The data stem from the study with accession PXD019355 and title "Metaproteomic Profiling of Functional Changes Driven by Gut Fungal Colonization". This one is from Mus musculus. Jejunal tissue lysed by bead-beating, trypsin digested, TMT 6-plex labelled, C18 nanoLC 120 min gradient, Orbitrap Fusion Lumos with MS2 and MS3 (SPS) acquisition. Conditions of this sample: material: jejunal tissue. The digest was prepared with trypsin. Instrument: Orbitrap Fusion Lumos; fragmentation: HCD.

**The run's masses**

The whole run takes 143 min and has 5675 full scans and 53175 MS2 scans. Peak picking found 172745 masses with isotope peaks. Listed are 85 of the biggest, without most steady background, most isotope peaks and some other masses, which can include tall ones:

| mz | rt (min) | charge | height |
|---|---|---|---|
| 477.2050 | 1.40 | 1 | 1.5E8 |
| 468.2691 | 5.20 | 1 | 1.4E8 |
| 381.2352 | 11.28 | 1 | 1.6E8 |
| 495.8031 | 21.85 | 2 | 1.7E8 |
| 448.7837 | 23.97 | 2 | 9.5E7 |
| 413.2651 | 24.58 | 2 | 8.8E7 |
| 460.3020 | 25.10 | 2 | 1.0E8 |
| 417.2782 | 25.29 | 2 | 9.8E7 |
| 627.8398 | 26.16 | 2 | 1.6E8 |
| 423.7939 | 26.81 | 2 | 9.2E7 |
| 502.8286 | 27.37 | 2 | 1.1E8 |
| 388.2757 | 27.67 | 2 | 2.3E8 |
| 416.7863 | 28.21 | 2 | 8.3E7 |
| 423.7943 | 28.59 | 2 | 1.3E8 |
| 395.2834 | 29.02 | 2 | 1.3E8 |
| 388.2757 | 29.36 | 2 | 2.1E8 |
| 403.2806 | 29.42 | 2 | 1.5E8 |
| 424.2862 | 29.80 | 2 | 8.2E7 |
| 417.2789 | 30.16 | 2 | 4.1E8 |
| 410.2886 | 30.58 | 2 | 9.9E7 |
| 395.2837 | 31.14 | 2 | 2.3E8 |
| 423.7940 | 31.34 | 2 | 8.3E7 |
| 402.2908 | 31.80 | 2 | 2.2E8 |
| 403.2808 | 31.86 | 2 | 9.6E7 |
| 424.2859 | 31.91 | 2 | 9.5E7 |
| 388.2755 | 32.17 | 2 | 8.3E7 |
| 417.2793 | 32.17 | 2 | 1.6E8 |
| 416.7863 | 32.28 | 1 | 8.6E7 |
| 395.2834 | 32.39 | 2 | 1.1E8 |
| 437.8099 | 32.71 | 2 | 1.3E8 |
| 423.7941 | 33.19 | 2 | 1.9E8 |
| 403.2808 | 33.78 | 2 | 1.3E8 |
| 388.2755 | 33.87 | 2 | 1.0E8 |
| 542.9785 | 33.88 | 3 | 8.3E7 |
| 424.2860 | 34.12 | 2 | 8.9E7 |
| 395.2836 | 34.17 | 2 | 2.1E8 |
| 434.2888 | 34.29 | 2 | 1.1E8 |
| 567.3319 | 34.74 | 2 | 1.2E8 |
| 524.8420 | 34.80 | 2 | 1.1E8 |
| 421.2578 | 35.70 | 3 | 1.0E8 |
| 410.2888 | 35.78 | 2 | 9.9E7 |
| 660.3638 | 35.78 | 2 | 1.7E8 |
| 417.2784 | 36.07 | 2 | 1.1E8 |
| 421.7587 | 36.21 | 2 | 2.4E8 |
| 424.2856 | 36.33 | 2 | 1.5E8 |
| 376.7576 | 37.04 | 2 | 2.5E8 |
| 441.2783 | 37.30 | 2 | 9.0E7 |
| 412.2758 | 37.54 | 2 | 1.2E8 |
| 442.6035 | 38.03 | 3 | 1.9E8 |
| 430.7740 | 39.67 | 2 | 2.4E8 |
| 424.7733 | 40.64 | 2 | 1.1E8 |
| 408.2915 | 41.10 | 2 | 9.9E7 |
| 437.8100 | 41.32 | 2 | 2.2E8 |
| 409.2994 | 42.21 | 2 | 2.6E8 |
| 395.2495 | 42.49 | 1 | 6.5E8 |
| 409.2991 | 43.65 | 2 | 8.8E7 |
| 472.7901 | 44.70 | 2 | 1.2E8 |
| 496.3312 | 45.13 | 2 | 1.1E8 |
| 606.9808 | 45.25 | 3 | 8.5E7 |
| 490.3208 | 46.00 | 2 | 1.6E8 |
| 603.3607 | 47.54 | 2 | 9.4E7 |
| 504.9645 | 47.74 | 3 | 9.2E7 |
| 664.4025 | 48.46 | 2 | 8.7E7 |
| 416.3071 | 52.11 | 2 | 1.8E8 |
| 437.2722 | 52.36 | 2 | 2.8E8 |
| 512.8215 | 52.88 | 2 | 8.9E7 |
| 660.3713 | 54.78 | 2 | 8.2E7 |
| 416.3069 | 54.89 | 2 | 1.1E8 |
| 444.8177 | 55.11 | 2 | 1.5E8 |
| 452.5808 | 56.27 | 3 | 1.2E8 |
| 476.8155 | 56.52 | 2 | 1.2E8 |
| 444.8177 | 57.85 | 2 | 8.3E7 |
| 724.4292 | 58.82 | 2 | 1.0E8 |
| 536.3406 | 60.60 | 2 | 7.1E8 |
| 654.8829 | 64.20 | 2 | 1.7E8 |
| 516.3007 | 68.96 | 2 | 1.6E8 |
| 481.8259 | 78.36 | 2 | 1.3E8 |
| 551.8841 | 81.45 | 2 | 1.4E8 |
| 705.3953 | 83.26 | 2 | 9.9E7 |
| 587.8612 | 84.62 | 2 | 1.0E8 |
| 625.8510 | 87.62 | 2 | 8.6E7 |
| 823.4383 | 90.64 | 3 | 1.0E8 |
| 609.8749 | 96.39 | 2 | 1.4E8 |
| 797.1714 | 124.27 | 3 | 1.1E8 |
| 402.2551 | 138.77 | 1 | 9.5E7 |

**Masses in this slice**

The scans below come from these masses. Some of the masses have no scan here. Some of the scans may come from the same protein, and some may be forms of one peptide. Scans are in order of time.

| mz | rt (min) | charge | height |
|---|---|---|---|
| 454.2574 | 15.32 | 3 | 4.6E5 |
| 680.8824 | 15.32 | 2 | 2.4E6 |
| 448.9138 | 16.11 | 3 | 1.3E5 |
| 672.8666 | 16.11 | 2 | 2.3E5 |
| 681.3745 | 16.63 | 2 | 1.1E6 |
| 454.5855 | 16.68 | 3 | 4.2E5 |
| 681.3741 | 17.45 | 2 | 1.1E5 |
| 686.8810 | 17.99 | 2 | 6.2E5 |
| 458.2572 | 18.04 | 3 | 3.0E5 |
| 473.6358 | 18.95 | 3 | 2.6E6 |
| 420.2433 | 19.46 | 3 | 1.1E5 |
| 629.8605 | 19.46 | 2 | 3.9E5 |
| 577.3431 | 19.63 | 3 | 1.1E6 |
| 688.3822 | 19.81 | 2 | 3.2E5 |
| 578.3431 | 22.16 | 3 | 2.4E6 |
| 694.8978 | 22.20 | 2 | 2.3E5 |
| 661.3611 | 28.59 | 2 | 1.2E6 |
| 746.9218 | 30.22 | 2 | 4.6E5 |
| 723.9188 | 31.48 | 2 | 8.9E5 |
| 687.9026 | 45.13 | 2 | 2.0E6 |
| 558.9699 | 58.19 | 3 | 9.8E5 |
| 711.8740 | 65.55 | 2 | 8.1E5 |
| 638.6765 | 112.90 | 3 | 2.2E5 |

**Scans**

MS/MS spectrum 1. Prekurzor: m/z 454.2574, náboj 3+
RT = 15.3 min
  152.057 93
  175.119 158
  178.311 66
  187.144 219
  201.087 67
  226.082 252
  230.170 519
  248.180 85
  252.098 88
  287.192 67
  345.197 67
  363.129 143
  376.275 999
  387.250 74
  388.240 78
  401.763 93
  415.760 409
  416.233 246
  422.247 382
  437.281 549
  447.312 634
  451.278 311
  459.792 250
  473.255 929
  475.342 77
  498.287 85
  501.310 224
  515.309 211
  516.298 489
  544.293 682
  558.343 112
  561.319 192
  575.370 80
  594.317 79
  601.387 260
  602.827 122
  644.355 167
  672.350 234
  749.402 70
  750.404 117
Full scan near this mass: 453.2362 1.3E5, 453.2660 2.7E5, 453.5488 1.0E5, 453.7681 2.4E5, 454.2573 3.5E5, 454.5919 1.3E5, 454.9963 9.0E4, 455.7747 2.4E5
Rank 1: (+229.16)-GEGAQNQAK(+229.16)
Conf.: confident, 99%
From: Ribosome-binding protein 1 (Rrbp1, Q99PL5)
Peak labels: 376.28 (y1), 473.26 (b3), 544.29 (b4), 447.31 (y2), 230.17 (intact tag), 516.30 (a4), 416.23 (b2), 672.35 (b5), 644.36 (a5), 558.34 (y3-NH3), 575.37 (y3), 388.24 (a2), 287.19 (b1)

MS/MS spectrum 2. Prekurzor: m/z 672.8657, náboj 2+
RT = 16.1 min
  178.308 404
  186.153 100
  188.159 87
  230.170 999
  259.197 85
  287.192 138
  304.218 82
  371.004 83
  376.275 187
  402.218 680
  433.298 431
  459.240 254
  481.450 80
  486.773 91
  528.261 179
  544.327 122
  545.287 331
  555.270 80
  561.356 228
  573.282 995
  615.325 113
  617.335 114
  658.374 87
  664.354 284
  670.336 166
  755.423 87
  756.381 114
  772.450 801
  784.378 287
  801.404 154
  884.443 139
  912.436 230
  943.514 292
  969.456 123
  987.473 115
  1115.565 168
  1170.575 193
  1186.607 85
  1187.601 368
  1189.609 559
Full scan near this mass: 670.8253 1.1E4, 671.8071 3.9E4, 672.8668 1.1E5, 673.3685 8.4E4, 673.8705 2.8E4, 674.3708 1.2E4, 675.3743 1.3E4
Rank 1: (+229.16)-GDGNPNQGK(+229.16)
Conf.: confident, 99%
From: Ribosome-binding protein 1 (Rrbp1, Q99PL5)
Peak labels: 230.17 (intact tag), 573.28 (b4), 772.45 (y5), 402.22 (b2), 433.30 (y2), 545.29 (a4), 943.51 (y7), 784.38 (b6), 664.35 (parent-NH3(2+)), 459.24 (b3), 912.44 (b7), 561.36 (y3), 376.28 (y1), 670.34 (b5), 884.44 (a7), 287.19 (b1), 969.46 (b8), 544.33 (y3-NH3), 756.38 (a6), 658.37 (y4-NH3), 755.42 (y5-NH3), 259.20 (a1), 555.27 (b4-H2O)

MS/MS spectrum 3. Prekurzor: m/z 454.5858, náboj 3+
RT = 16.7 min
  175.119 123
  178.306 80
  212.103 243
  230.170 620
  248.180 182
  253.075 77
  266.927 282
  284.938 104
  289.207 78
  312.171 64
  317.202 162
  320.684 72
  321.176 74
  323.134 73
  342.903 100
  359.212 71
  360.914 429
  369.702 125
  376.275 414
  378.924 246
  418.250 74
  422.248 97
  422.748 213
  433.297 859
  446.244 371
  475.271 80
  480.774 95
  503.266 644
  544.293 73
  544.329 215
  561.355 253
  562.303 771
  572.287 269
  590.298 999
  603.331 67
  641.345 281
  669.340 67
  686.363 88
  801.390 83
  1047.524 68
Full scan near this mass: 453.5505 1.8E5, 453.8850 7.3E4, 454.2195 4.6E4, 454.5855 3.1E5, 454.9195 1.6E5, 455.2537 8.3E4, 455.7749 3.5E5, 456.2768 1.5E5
Rank 1: (+229.16)-SEGSPNQGK(+229.16)
Conf.: confident, 99%
From: Ribosome-binding protein 1 (Rrbp1, Q99PL5)
Peak labels: 590.30 (b4), 433.30 (y2), 562.30 (a4), 503.27 (b3), 230.17 (intact tag), 376.28 (y1), 446.24 (b2), 572.29 (b4-H2O), 561.36 (y3), 212.10 (PN internal), 544.33 (y3-NH3), 317.20 (b1), 801.39 (b6), 475.27 (a3), 289.21 (a1), 418.25 (a2), 669.34 (b5-H2O)

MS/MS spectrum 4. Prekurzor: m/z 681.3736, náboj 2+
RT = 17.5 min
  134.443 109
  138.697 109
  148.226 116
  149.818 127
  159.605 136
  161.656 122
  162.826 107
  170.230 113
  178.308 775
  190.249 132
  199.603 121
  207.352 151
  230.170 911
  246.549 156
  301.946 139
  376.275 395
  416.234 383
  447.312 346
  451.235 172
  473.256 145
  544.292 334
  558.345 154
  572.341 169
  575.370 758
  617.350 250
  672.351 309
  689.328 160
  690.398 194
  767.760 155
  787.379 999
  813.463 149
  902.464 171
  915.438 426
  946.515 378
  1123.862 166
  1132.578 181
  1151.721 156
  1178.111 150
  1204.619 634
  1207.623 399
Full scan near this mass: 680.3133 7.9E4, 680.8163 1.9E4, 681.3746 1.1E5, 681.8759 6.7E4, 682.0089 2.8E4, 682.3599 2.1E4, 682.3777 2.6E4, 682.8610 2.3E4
Relative to scan 1, this peptide measures about 0.98 Da heavier. Recurring here: that scan's b2, b3, b4, b5, y1, y2 and y3.
Rank 1: (+229.16)-GEGAQN(+0.98)QAK(+229.16)
Conf.: confident, 99%
From: Ribosome-binding protein 1 (Rrbp1, Q99PL5)
Peak labels: 787.38 (b6), 230.17 (intact tag), 575.37 (y3), 915.44 (b7), 376.28 (y1), 416.23 (b2), 946.52 (y7), 447.31 (y2), 544.29 (b4), 672.35 (b5), 690.40 (y4), 558.35 (y3-NH3), 473.26 (b3)

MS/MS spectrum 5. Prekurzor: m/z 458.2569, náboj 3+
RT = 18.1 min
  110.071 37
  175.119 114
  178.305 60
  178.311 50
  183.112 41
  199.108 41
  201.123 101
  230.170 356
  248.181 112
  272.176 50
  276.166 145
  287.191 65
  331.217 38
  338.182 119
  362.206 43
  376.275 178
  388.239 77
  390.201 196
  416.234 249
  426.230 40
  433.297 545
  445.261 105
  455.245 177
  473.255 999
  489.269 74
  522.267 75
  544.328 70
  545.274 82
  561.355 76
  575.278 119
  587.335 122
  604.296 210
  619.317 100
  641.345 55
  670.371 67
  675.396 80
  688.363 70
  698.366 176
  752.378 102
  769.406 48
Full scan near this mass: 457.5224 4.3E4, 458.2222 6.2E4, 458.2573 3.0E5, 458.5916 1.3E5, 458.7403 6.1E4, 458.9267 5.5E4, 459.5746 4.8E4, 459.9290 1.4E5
Rank 1: (+229.16)-GEGPQNQGK(+229.16)
Conf.: confident, 99%
From: Ribosome-binding protein 1 (Rrbp1, Q99PL5)
Peak labels: 473.26 (b3), 433.30 (y2), 230.17 (intact tag), 416.23 (b2), 376.28 (y1), 455.25 (b3-H2O), 698.37 (b5), 445.26 (a3), 675.40 (y4), 388.24 (a2), 561.36 (y3), 544.33 (y3-NH3), 670.37 (a5), 287.19 (b1)

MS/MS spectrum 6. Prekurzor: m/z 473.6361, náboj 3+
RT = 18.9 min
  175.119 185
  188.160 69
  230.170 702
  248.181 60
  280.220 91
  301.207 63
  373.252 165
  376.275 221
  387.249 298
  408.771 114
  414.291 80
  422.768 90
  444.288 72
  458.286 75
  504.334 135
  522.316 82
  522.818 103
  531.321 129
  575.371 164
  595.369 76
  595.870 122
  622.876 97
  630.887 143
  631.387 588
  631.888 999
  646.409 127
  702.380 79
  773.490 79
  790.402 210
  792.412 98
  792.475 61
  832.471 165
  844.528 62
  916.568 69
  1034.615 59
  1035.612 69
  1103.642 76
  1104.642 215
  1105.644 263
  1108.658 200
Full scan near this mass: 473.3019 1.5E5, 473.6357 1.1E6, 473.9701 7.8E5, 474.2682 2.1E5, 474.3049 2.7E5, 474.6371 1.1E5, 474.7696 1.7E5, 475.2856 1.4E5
Rank 1: (+229.16)-K(+229.16)GEAAQK(+229.16)
Conf.: confident, 99%
From: Ribosome-binding protein 1 (Rrbp1, Q99PL5)
Peak labels: 230.17 (intact tag), 387.25 (b3(2+)), 376.28 (y1), 832.47 (y6), 575.37 (y3), 504.33 (y2), 646.41 (y4), 522.82 (b6(2+)+i), 422.77 (b4(2+)), 522.32 (b6(2+)), 773.49 (b3), 458.29 (b5(2+)), 844.53 (b4)

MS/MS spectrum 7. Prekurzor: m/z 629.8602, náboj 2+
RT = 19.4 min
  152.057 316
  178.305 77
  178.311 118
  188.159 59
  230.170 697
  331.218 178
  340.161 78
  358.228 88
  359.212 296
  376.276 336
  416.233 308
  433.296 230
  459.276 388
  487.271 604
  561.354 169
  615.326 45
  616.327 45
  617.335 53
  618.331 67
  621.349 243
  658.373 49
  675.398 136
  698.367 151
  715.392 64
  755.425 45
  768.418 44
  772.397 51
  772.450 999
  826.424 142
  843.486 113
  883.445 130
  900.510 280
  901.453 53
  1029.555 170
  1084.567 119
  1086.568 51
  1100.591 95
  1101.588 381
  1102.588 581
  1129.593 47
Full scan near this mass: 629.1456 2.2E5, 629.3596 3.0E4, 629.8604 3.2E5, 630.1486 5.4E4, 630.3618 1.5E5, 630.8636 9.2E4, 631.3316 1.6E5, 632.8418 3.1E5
Rank 1: (+229.16)-EGAPNQGK(+229.16)
Conf.: confident, 99%
From: Ribosome-binding protein 1 (Rrbp1, Q99PL5)
Peak labels: 772.45 (y5), 230.17 (intact tag), 487.27 (b3), 459.28 (a3), 376.28 (y1), 416.23 (b2), 359.21 (b1), 900.51 (y7), 621.35 (parent-NH3(2+)), 433.30 (y2), 331.22 (a1), 561.35 (y3), 698.37 (b5), 826.42 (b6), 675.40 (y4), 883.45 (b7), 843.49 (y6), 340.16 (PNQ internal), 658.37 (y4-NH3), 755.43 (y5-NH3)

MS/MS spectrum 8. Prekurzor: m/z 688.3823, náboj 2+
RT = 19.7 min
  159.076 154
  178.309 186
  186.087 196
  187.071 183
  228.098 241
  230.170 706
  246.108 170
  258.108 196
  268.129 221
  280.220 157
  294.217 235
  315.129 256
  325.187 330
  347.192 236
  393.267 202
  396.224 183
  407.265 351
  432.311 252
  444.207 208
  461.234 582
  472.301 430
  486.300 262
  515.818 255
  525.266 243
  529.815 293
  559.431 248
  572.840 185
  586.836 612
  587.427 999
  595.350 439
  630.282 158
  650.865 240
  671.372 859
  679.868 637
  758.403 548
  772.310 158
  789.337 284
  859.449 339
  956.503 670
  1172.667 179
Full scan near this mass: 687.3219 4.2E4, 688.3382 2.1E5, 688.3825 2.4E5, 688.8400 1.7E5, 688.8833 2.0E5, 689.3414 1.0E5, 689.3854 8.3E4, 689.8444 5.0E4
Rank 1: (+229.16)-K(+229.16)PEGTSNQG
Conf.: confident, 99%
From: Ribosome-binding protein 1 (Rrbp1, Q99PL5)
Peak labels: 587.43 (b1), 230.17 (intact tag), 679.87 (parent-NH3(2+)), 586.84 (b7(2+)), 529.82 (b6(2+)), 789.34 (y8), 486.30 (b5(2+)), 559.43 (a1), 228.10 (GTS-H2O internal), 650.87 (b8(2+)), 186.09 (y2-H2O), 187.07 (y2-NH3), 1172.67 (b7), 246.11 (GTS internal), 772.31 (y8-NH3)

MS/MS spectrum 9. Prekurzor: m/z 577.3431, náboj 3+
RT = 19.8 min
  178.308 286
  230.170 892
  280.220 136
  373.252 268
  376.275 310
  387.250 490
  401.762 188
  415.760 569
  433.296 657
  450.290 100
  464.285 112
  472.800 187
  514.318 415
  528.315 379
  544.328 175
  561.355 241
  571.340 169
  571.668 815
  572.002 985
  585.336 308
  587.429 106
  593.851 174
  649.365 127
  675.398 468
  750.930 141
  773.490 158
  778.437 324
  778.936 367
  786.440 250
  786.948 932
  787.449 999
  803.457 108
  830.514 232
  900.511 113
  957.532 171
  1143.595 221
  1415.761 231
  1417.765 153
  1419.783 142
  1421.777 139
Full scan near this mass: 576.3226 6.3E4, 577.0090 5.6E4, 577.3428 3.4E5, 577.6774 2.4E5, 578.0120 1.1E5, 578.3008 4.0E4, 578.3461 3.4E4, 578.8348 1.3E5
Against scan 5, this peptide measures about 357.26 Da heavier. Shared peaks include scan 5's y1, y2, y3 and y4. Shifted by that mass: that scan's b2 to 773.49 (b3 here), b3 to 830.51 (b4 here).
Rank 1: (+229.16)-K(+229.16)GEGPQNQGK(+229.16)
Conf.: confident, 99%
From: Ribosome-binding protein 1 (Rrbp1, Q99PL5)
Peak labels: 572.00 (parent-NH3(3+)+i), 230.17 (intact tag), 571.67 (parent-NH3(3+)), 433.30 (y2), 415.76 (b4(2+)), 387.25 (b3(2+)), 675.40 (y4), 528.32 (b6(2+)), 376.28 (y1), 585.34 (b7(2+)), 561.36 (y3), 830.51 (b4), 1143.60 (y9), 544.33 (y3-NH3), 957.53 (y7), 571.34 (parent-H2O(3+)), 773.49 (b3), 649.37 (b8(2+)), 900.51 (y6), 464.29 (b5(2+)), 803.46 (y5), 587.43 (b1)

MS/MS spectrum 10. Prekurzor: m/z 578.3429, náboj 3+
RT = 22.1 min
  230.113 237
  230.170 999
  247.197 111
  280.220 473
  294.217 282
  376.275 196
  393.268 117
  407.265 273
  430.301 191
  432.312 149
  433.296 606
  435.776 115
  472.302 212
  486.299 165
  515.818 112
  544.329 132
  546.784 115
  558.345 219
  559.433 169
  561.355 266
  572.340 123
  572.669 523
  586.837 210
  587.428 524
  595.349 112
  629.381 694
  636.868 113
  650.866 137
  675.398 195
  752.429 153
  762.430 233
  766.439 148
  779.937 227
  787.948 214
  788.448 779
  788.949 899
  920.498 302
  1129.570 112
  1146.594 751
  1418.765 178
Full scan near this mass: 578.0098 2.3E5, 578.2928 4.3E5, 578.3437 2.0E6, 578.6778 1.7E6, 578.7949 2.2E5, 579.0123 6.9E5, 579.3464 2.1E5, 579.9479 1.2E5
Compared with scan 8, the neutral mass is about 357.26 Da heavier. The peaks in common include scan 8's b1, b5(2+), b7(2+) and b8(2+). Moved by the same mass: that scan's y8 to 1146.59 (y9 here).
Rank 1: (+229.16)-K(+229.16)PEGTSNQGK(+229.16)
Conf.: confident, 99%
From: Ribosome-binding protein 1 (Rrbp1, Q99PL5)
Peak labels: 230.17 (intact tag), 1146.59 (y9), 433.30 (y2), 587.43 (b1), 572.67 (parent-NH3(3+)), 920.50 (y7), 294.22 (b1(2+)), 407.27 (b3(2+)), 561.36 (y3), 762.43 (y5), 586.84 (b7(2+)), 376.28 (y1), 675.40 (y4), 559.43 (a1), 486.30 (b5(2+)), 650.87 (b8(2+)), 544.33 (y3-NH3), 572.34 (parent-H2O(3+)), 435.78 (b4(2+)), 1129.57 (y9-NH3)

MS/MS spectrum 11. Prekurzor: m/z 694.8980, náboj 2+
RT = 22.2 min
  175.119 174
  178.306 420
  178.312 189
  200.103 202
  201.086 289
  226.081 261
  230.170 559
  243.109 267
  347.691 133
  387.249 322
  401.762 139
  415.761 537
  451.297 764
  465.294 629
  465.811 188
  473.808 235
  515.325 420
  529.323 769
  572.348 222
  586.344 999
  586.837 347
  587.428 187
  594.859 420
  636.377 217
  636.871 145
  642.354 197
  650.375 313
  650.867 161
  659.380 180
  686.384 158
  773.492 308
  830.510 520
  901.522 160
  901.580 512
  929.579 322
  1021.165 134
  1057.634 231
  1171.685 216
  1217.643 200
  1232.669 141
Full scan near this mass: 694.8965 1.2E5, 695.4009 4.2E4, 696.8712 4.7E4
Rank 1: (+229.16)-K(+229.16)GEGVQNQA
Conf.: confident, 99%
From: Ribosome-binding protein 1 (Rrbp1, Q99PL5)
Peak labels: 586.34 (b7(2+)), 529.32 (b6(2+)), 465.29 (b5(2+)), 230.17 (intact tag), 415.76 (b4(2+)), 830.51 (b4), 929.58 (b5), 650.38 (b8(2+)), 773.49 (b3), 201.09 (y2-NH3), 243.11 (QN internal), 1057.63 (b6), 1171.69 (b7), 200.10 (y2-H2O), 587.43 (b1), 686.38 (parent-NH3(2+))

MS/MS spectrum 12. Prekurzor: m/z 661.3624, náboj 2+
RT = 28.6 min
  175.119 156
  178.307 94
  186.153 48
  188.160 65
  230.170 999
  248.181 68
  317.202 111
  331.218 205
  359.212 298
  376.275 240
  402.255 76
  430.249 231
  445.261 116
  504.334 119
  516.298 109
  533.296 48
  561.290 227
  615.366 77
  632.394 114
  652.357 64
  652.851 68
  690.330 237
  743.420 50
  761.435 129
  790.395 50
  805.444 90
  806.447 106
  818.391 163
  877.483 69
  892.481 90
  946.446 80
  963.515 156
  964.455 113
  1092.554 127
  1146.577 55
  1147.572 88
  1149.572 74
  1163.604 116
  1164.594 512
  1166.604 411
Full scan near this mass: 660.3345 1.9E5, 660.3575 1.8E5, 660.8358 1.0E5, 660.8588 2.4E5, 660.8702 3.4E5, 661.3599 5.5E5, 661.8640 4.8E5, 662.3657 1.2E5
Rank 1: (+229.16)-EAMEQQK(+229.16)
Conf.: confident, 99%
From: Ribosome-binding protein 1 (Rrbp1, Q99PL5)
Peak labels: 230.17 (intact tag), 359.21 (b1), 376.28 (y1), 690.33 (b4), 430.25 (b2), 561.29 (b3), 331.22 (a1), 818.39 (b5), 963.52 (y6), 761.44 (y4), 504.33 (y2), 632.39 (y3), 892.48 (y5), 946.45 (b6), 615.37 (y3-NH3), 402.26 (a2), 652.85 (parent-NH3(2+)), 652.36 (parent-H2O(2+)), 743.42 (y4-H2O), 790.40 (a5), 533.30 (a3)

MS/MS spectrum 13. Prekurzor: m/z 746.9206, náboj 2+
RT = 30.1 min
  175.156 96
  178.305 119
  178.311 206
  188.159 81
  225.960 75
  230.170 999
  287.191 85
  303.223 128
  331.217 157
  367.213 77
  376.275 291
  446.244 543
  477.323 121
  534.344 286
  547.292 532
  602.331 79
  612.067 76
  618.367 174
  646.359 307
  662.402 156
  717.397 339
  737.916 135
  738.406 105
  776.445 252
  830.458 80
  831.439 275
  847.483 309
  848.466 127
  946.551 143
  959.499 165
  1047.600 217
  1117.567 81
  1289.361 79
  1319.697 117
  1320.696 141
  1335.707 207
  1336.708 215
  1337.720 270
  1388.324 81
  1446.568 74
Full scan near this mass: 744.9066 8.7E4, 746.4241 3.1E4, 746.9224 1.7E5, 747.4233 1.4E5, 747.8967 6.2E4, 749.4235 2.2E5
Rank 1: (+229.16)-TDTVANQGTK(+229.16)
Conf.: confident, 99%
From: Ribosome-binding protein 1 (Rrbp1, Q99PL5)
Peak labels: 230.17 (intact tag), 446.24 (b2), 547.29 (b3), 717.40 (b5), 847.48 (y6), 646.36 (b4), 376.28 (y1), 534.34 (y3), 831.44 (b6), 776.45 (y5), 1047.60 (y8), 618.37 (a4), 959.50 (b7), 331.22 (b1), 662.40 (y4), 946.55 (y7), 737.92 (parent-H2O(2+)), 303.22 (a1), 477.32 (y2), 738.41 (parent-NH3(2+)), 1117.57 (b9), 830.46 (y6-NH3)

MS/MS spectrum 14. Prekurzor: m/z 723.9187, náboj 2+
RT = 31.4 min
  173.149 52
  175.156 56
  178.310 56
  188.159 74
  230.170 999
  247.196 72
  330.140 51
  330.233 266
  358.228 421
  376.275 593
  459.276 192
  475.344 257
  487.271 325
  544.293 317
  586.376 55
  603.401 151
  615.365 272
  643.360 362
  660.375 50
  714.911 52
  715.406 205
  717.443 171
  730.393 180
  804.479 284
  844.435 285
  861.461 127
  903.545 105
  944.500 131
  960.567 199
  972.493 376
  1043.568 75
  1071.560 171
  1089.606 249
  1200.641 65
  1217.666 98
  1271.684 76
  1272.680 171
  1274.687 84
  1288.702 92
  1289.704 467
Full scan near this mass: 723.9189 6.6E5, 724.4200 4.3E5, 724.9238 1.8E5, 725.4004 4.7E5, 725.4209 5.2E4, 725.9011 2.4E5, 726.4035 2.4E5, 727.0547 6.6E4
Rank 1: (+229.16)-QEGVSNQVK(+229.16)
Conf.: confident, 99%
From: Ribosome-binding protein 1 (Rrbp1, Q99PL5)
Peak labels: 230.17 (intact tag), 376.28 (y1), 358.23 (b1), 972.49 (b7), 643.36 (b4), 487.27 (b2), 544.29 (b3), 844.44 (b6), 804.48 (y5), 615.37 (a4), 330.23 (a1), 475.34 (y2), 1089.61 (y8), 715.41 (parent-NH3(2+)), 960.57 (y7), 459.28 (a2), 730.39 (b5), 717.44 (y4), 1071.56 (b8), 603.40 (y3), 944.50 (a7), 903.55 (y6), 1043.57 (a8), 586.38 (y3-NH3), 714.91 (parent-H2O(2+)), 330.14 (SNQ internal)

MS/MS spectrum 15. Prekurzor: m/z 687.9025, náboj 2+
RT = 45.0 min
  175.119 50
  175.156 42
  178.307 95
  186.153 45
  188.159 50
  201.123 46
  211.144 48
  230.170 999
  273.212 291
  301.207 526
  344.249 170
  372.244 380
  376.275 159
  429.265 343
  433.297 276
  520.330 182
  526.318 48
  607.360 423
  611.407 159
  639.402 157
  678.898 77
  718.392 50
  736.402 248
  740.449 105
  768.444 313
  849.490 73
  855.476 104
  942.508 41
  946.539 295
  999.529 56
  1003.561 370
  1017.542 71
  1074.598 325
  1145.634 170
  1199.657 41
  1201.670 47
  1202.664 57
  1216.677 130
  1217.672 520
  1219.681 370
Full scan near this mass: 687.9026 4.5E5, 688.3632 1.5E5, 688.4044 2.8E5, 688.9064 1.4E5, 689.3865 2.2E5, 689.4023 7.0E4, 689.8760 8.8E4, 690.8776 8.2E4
Rank 1: (+229.16)-AAGPLESSGK(+229.16)
Conf.: confident, 99%
From: Ribosome-binding protein 1 (Rrbp1, Q99PL5)
Peak labels: 230.17 (intact tag), 301.21 (b1), 607.36 (y4), 372.24 (b2), 1003.56 (y8), 429.27 (b3), 1074.60 (y9), 768.44 (b6), 946.54 (y7), 273.21 (a1), 433.30 (y2), 736.40 (y5), 520.33 (y3), 344.25 (a2), 376.28 (y1), 611.41 (a5), 639.40 (b5), 740.45 (a6), 855.48 (b7), 678.90 (parent-H2O(2+)), 849.49 (y6), 999.53 (b9), 718.39 (y5-H2O), 526.32 (b4), 211.14 (PL internal), 942.51 (b8)

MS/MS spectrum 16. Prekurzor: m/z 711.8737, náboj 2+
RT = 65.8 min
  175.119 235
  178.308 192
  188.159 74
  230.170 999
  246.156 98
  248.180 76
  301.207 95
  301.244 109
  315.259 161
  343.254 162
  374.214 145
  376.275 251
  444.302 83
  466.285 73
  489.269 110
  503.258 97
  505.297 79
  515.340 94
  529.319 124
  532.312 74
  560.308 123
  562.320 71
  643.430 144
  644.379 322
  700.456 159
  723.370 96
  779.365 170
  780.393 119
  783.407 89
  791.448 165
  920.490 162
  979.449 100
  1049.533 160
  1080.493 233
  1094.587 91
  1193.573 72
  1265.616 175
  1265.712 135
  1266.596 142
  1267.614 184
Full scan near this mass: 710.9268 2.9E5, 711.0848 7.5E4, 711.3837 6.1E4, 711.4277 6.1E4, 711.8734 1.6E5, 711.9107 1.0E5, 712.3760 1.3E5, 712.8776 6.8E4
Rank 1: (+229.16)-LTAEFEEAQR
Conf.: confident, 99%
From: Ribosome-binding protein 1 (Rrbp1, Q99PL5)
Peak labels: 230.17 (intact tag), 644.38 (b4), 175.12 (y1), 1080.49 (y9), 779.37 (y6), 791.45 (b5), 343.25 (b1), 920.49 (b6), 315.26 (a1), 1049.53 (b7), 374.21 (y3), 979.45 (y8), 503.26 (y4), 515.34 (b3), 444.30 (b2)

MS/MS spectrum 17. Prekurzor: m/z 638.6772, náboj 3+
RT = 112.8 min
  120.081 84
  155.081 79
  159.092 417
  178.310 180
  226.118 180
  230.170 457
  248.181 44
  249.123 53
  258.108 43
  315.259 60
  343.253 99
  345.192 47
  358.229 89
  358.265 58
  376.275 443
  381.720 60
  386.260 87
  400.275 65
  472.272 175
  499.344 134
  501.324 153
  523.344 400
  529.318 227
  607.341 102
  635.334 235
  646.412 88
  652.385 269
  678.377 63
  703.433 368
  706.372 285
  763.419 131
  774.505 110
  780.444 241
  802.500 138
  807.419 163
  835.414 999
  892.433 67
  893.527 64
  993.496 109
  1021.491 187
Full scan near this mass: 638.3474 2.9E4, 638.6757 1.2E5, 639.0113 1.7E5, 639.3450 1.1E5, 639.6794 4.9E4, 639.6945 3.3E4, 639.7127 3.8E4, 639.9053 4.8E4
Rank 1: (+229.16)-QNYAEWLQEFK(+229.16)
Conf.: confident, 99%
From: Ribosome-binding protein 1 (Rrbp1, Q99PL5)
Peak labels: 835.41 (b5), 230.17 (intact tag), 376.28 (y1), 159.09 (immonium W), 523.34 (y2), 706.37 (b4), 652.39 (y3), 780.44 (y4), 635.33 (b3), 1021.49 (b6), 472.27 (b2), 807.42 (a5), 763.42 (y4-NH3), 993.50 (a6), 607.34 (a3), 358.23 (b1), 120.08 (immonium F), 893.53 (y5), 678.38 (a4), 381.72 (y4-H2O(2+)), 358.27 (y1-H2O), 258.11 (QE internal)

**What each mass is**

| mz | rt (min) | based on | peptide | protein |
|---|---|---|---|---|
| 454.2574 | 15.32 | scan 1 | (+229.16)-GEGAQNQAK(+229.16) | Rrbp1 |
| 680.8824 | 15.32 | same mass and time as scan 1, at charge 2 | (+229.16)-GEGAQNQAK(+229.16) | Rrbp1 |
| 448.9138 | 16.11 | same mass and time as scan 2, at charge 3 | (+229.16)-GDGNPNQGK(+229.16) | Rrbp1 |
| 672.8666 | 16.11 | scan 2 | (+229.16)-GDGNPNQGK(+229.16) | Rrbp1 |
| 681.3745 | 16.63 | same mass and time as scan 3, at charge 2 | (+229.16)-SEGSPNQGK(+229.16) | Rrbp1 |
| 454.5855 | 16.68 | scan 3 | (+229.16)-SEGSPNQGK(+229.16) | Rrbp1 |
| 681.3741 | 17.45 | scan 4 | (+229.16)-GEGAQN(+0.98)QAK(+229.16) | Rrbp1 |
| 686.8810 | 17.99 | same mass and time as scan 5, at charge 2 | (+229.16)-GEGPQNQGK(+229.16) | Rrbp1 |
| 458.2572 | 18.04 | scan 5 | (+229.16)-GEGPQNQGK(+229.16) | Rrbp1 |
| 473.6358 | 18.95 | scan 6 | (+229.16)-K(+229.16)GEAAQK(+229.16) | Rrbp1 |
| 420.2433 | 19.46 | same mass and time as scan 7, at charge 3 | (+229.16)-EGAPNQGK(+229.16) | Rrbp1 |
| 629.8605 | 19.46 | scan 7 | (+229.16)-EGAPNQGK(+229.16) | Rrbp1 |
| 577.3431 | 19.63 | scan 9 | (+229.16)-K(+229.16)GEGPQNQGK(+229.16) | Rrbp1 |
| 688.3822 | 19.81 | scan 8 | (+229.16)-K(+229.16)PEGTSNQG | Rrbp1 |
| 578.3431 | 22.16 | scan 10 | (+229.16)-K(+229.16)PEGTSNQGK(+229.16) | Rrbp1 |
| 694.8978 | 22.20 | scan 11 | (+229.16)-K(+229.16)GEGVQNQA | Rrbp1 |
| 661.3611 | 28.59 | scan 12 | (+229.16)-EAMEQQK(+229.16) | Rrbp1 |
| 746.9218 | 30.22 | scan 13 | (+229.16)-TDTVANQGTK(+229.16) | Rrbp1 |
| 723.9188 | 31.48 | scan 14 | (+229.16)-QEGVSNQVK(+229.16) | Rrbp1 |
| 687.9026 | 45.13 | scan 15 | (+229.16)-AAGPLESSGK(+229.16) | Rrbp1 |
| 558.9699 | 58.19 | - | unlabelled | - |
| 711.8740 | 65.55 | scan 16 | (+229.16)-LTAEFEEAQR | Rrbp1 |
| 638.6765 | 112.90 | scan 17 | (+229.16)-QNYAEWLQEFK(+229.16) | Rrbp1 |

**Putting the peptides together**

- Scans 1, 2, 3, 4, 5, 6, 7, 8, 9, 10, 11, 12, 13, 14, 15, 16 and 17: 16 peptides of Ribosome-binding protein 1 (Rrbp1, Q99PL5). These scans cover residues 221-229, 370-378, 411-427, 441-450, 723-731, 743-761, 763-771, 774-781, 1208-1214, 1280-1290, 1506-1515 and 1529-1538 of its 1605 residues.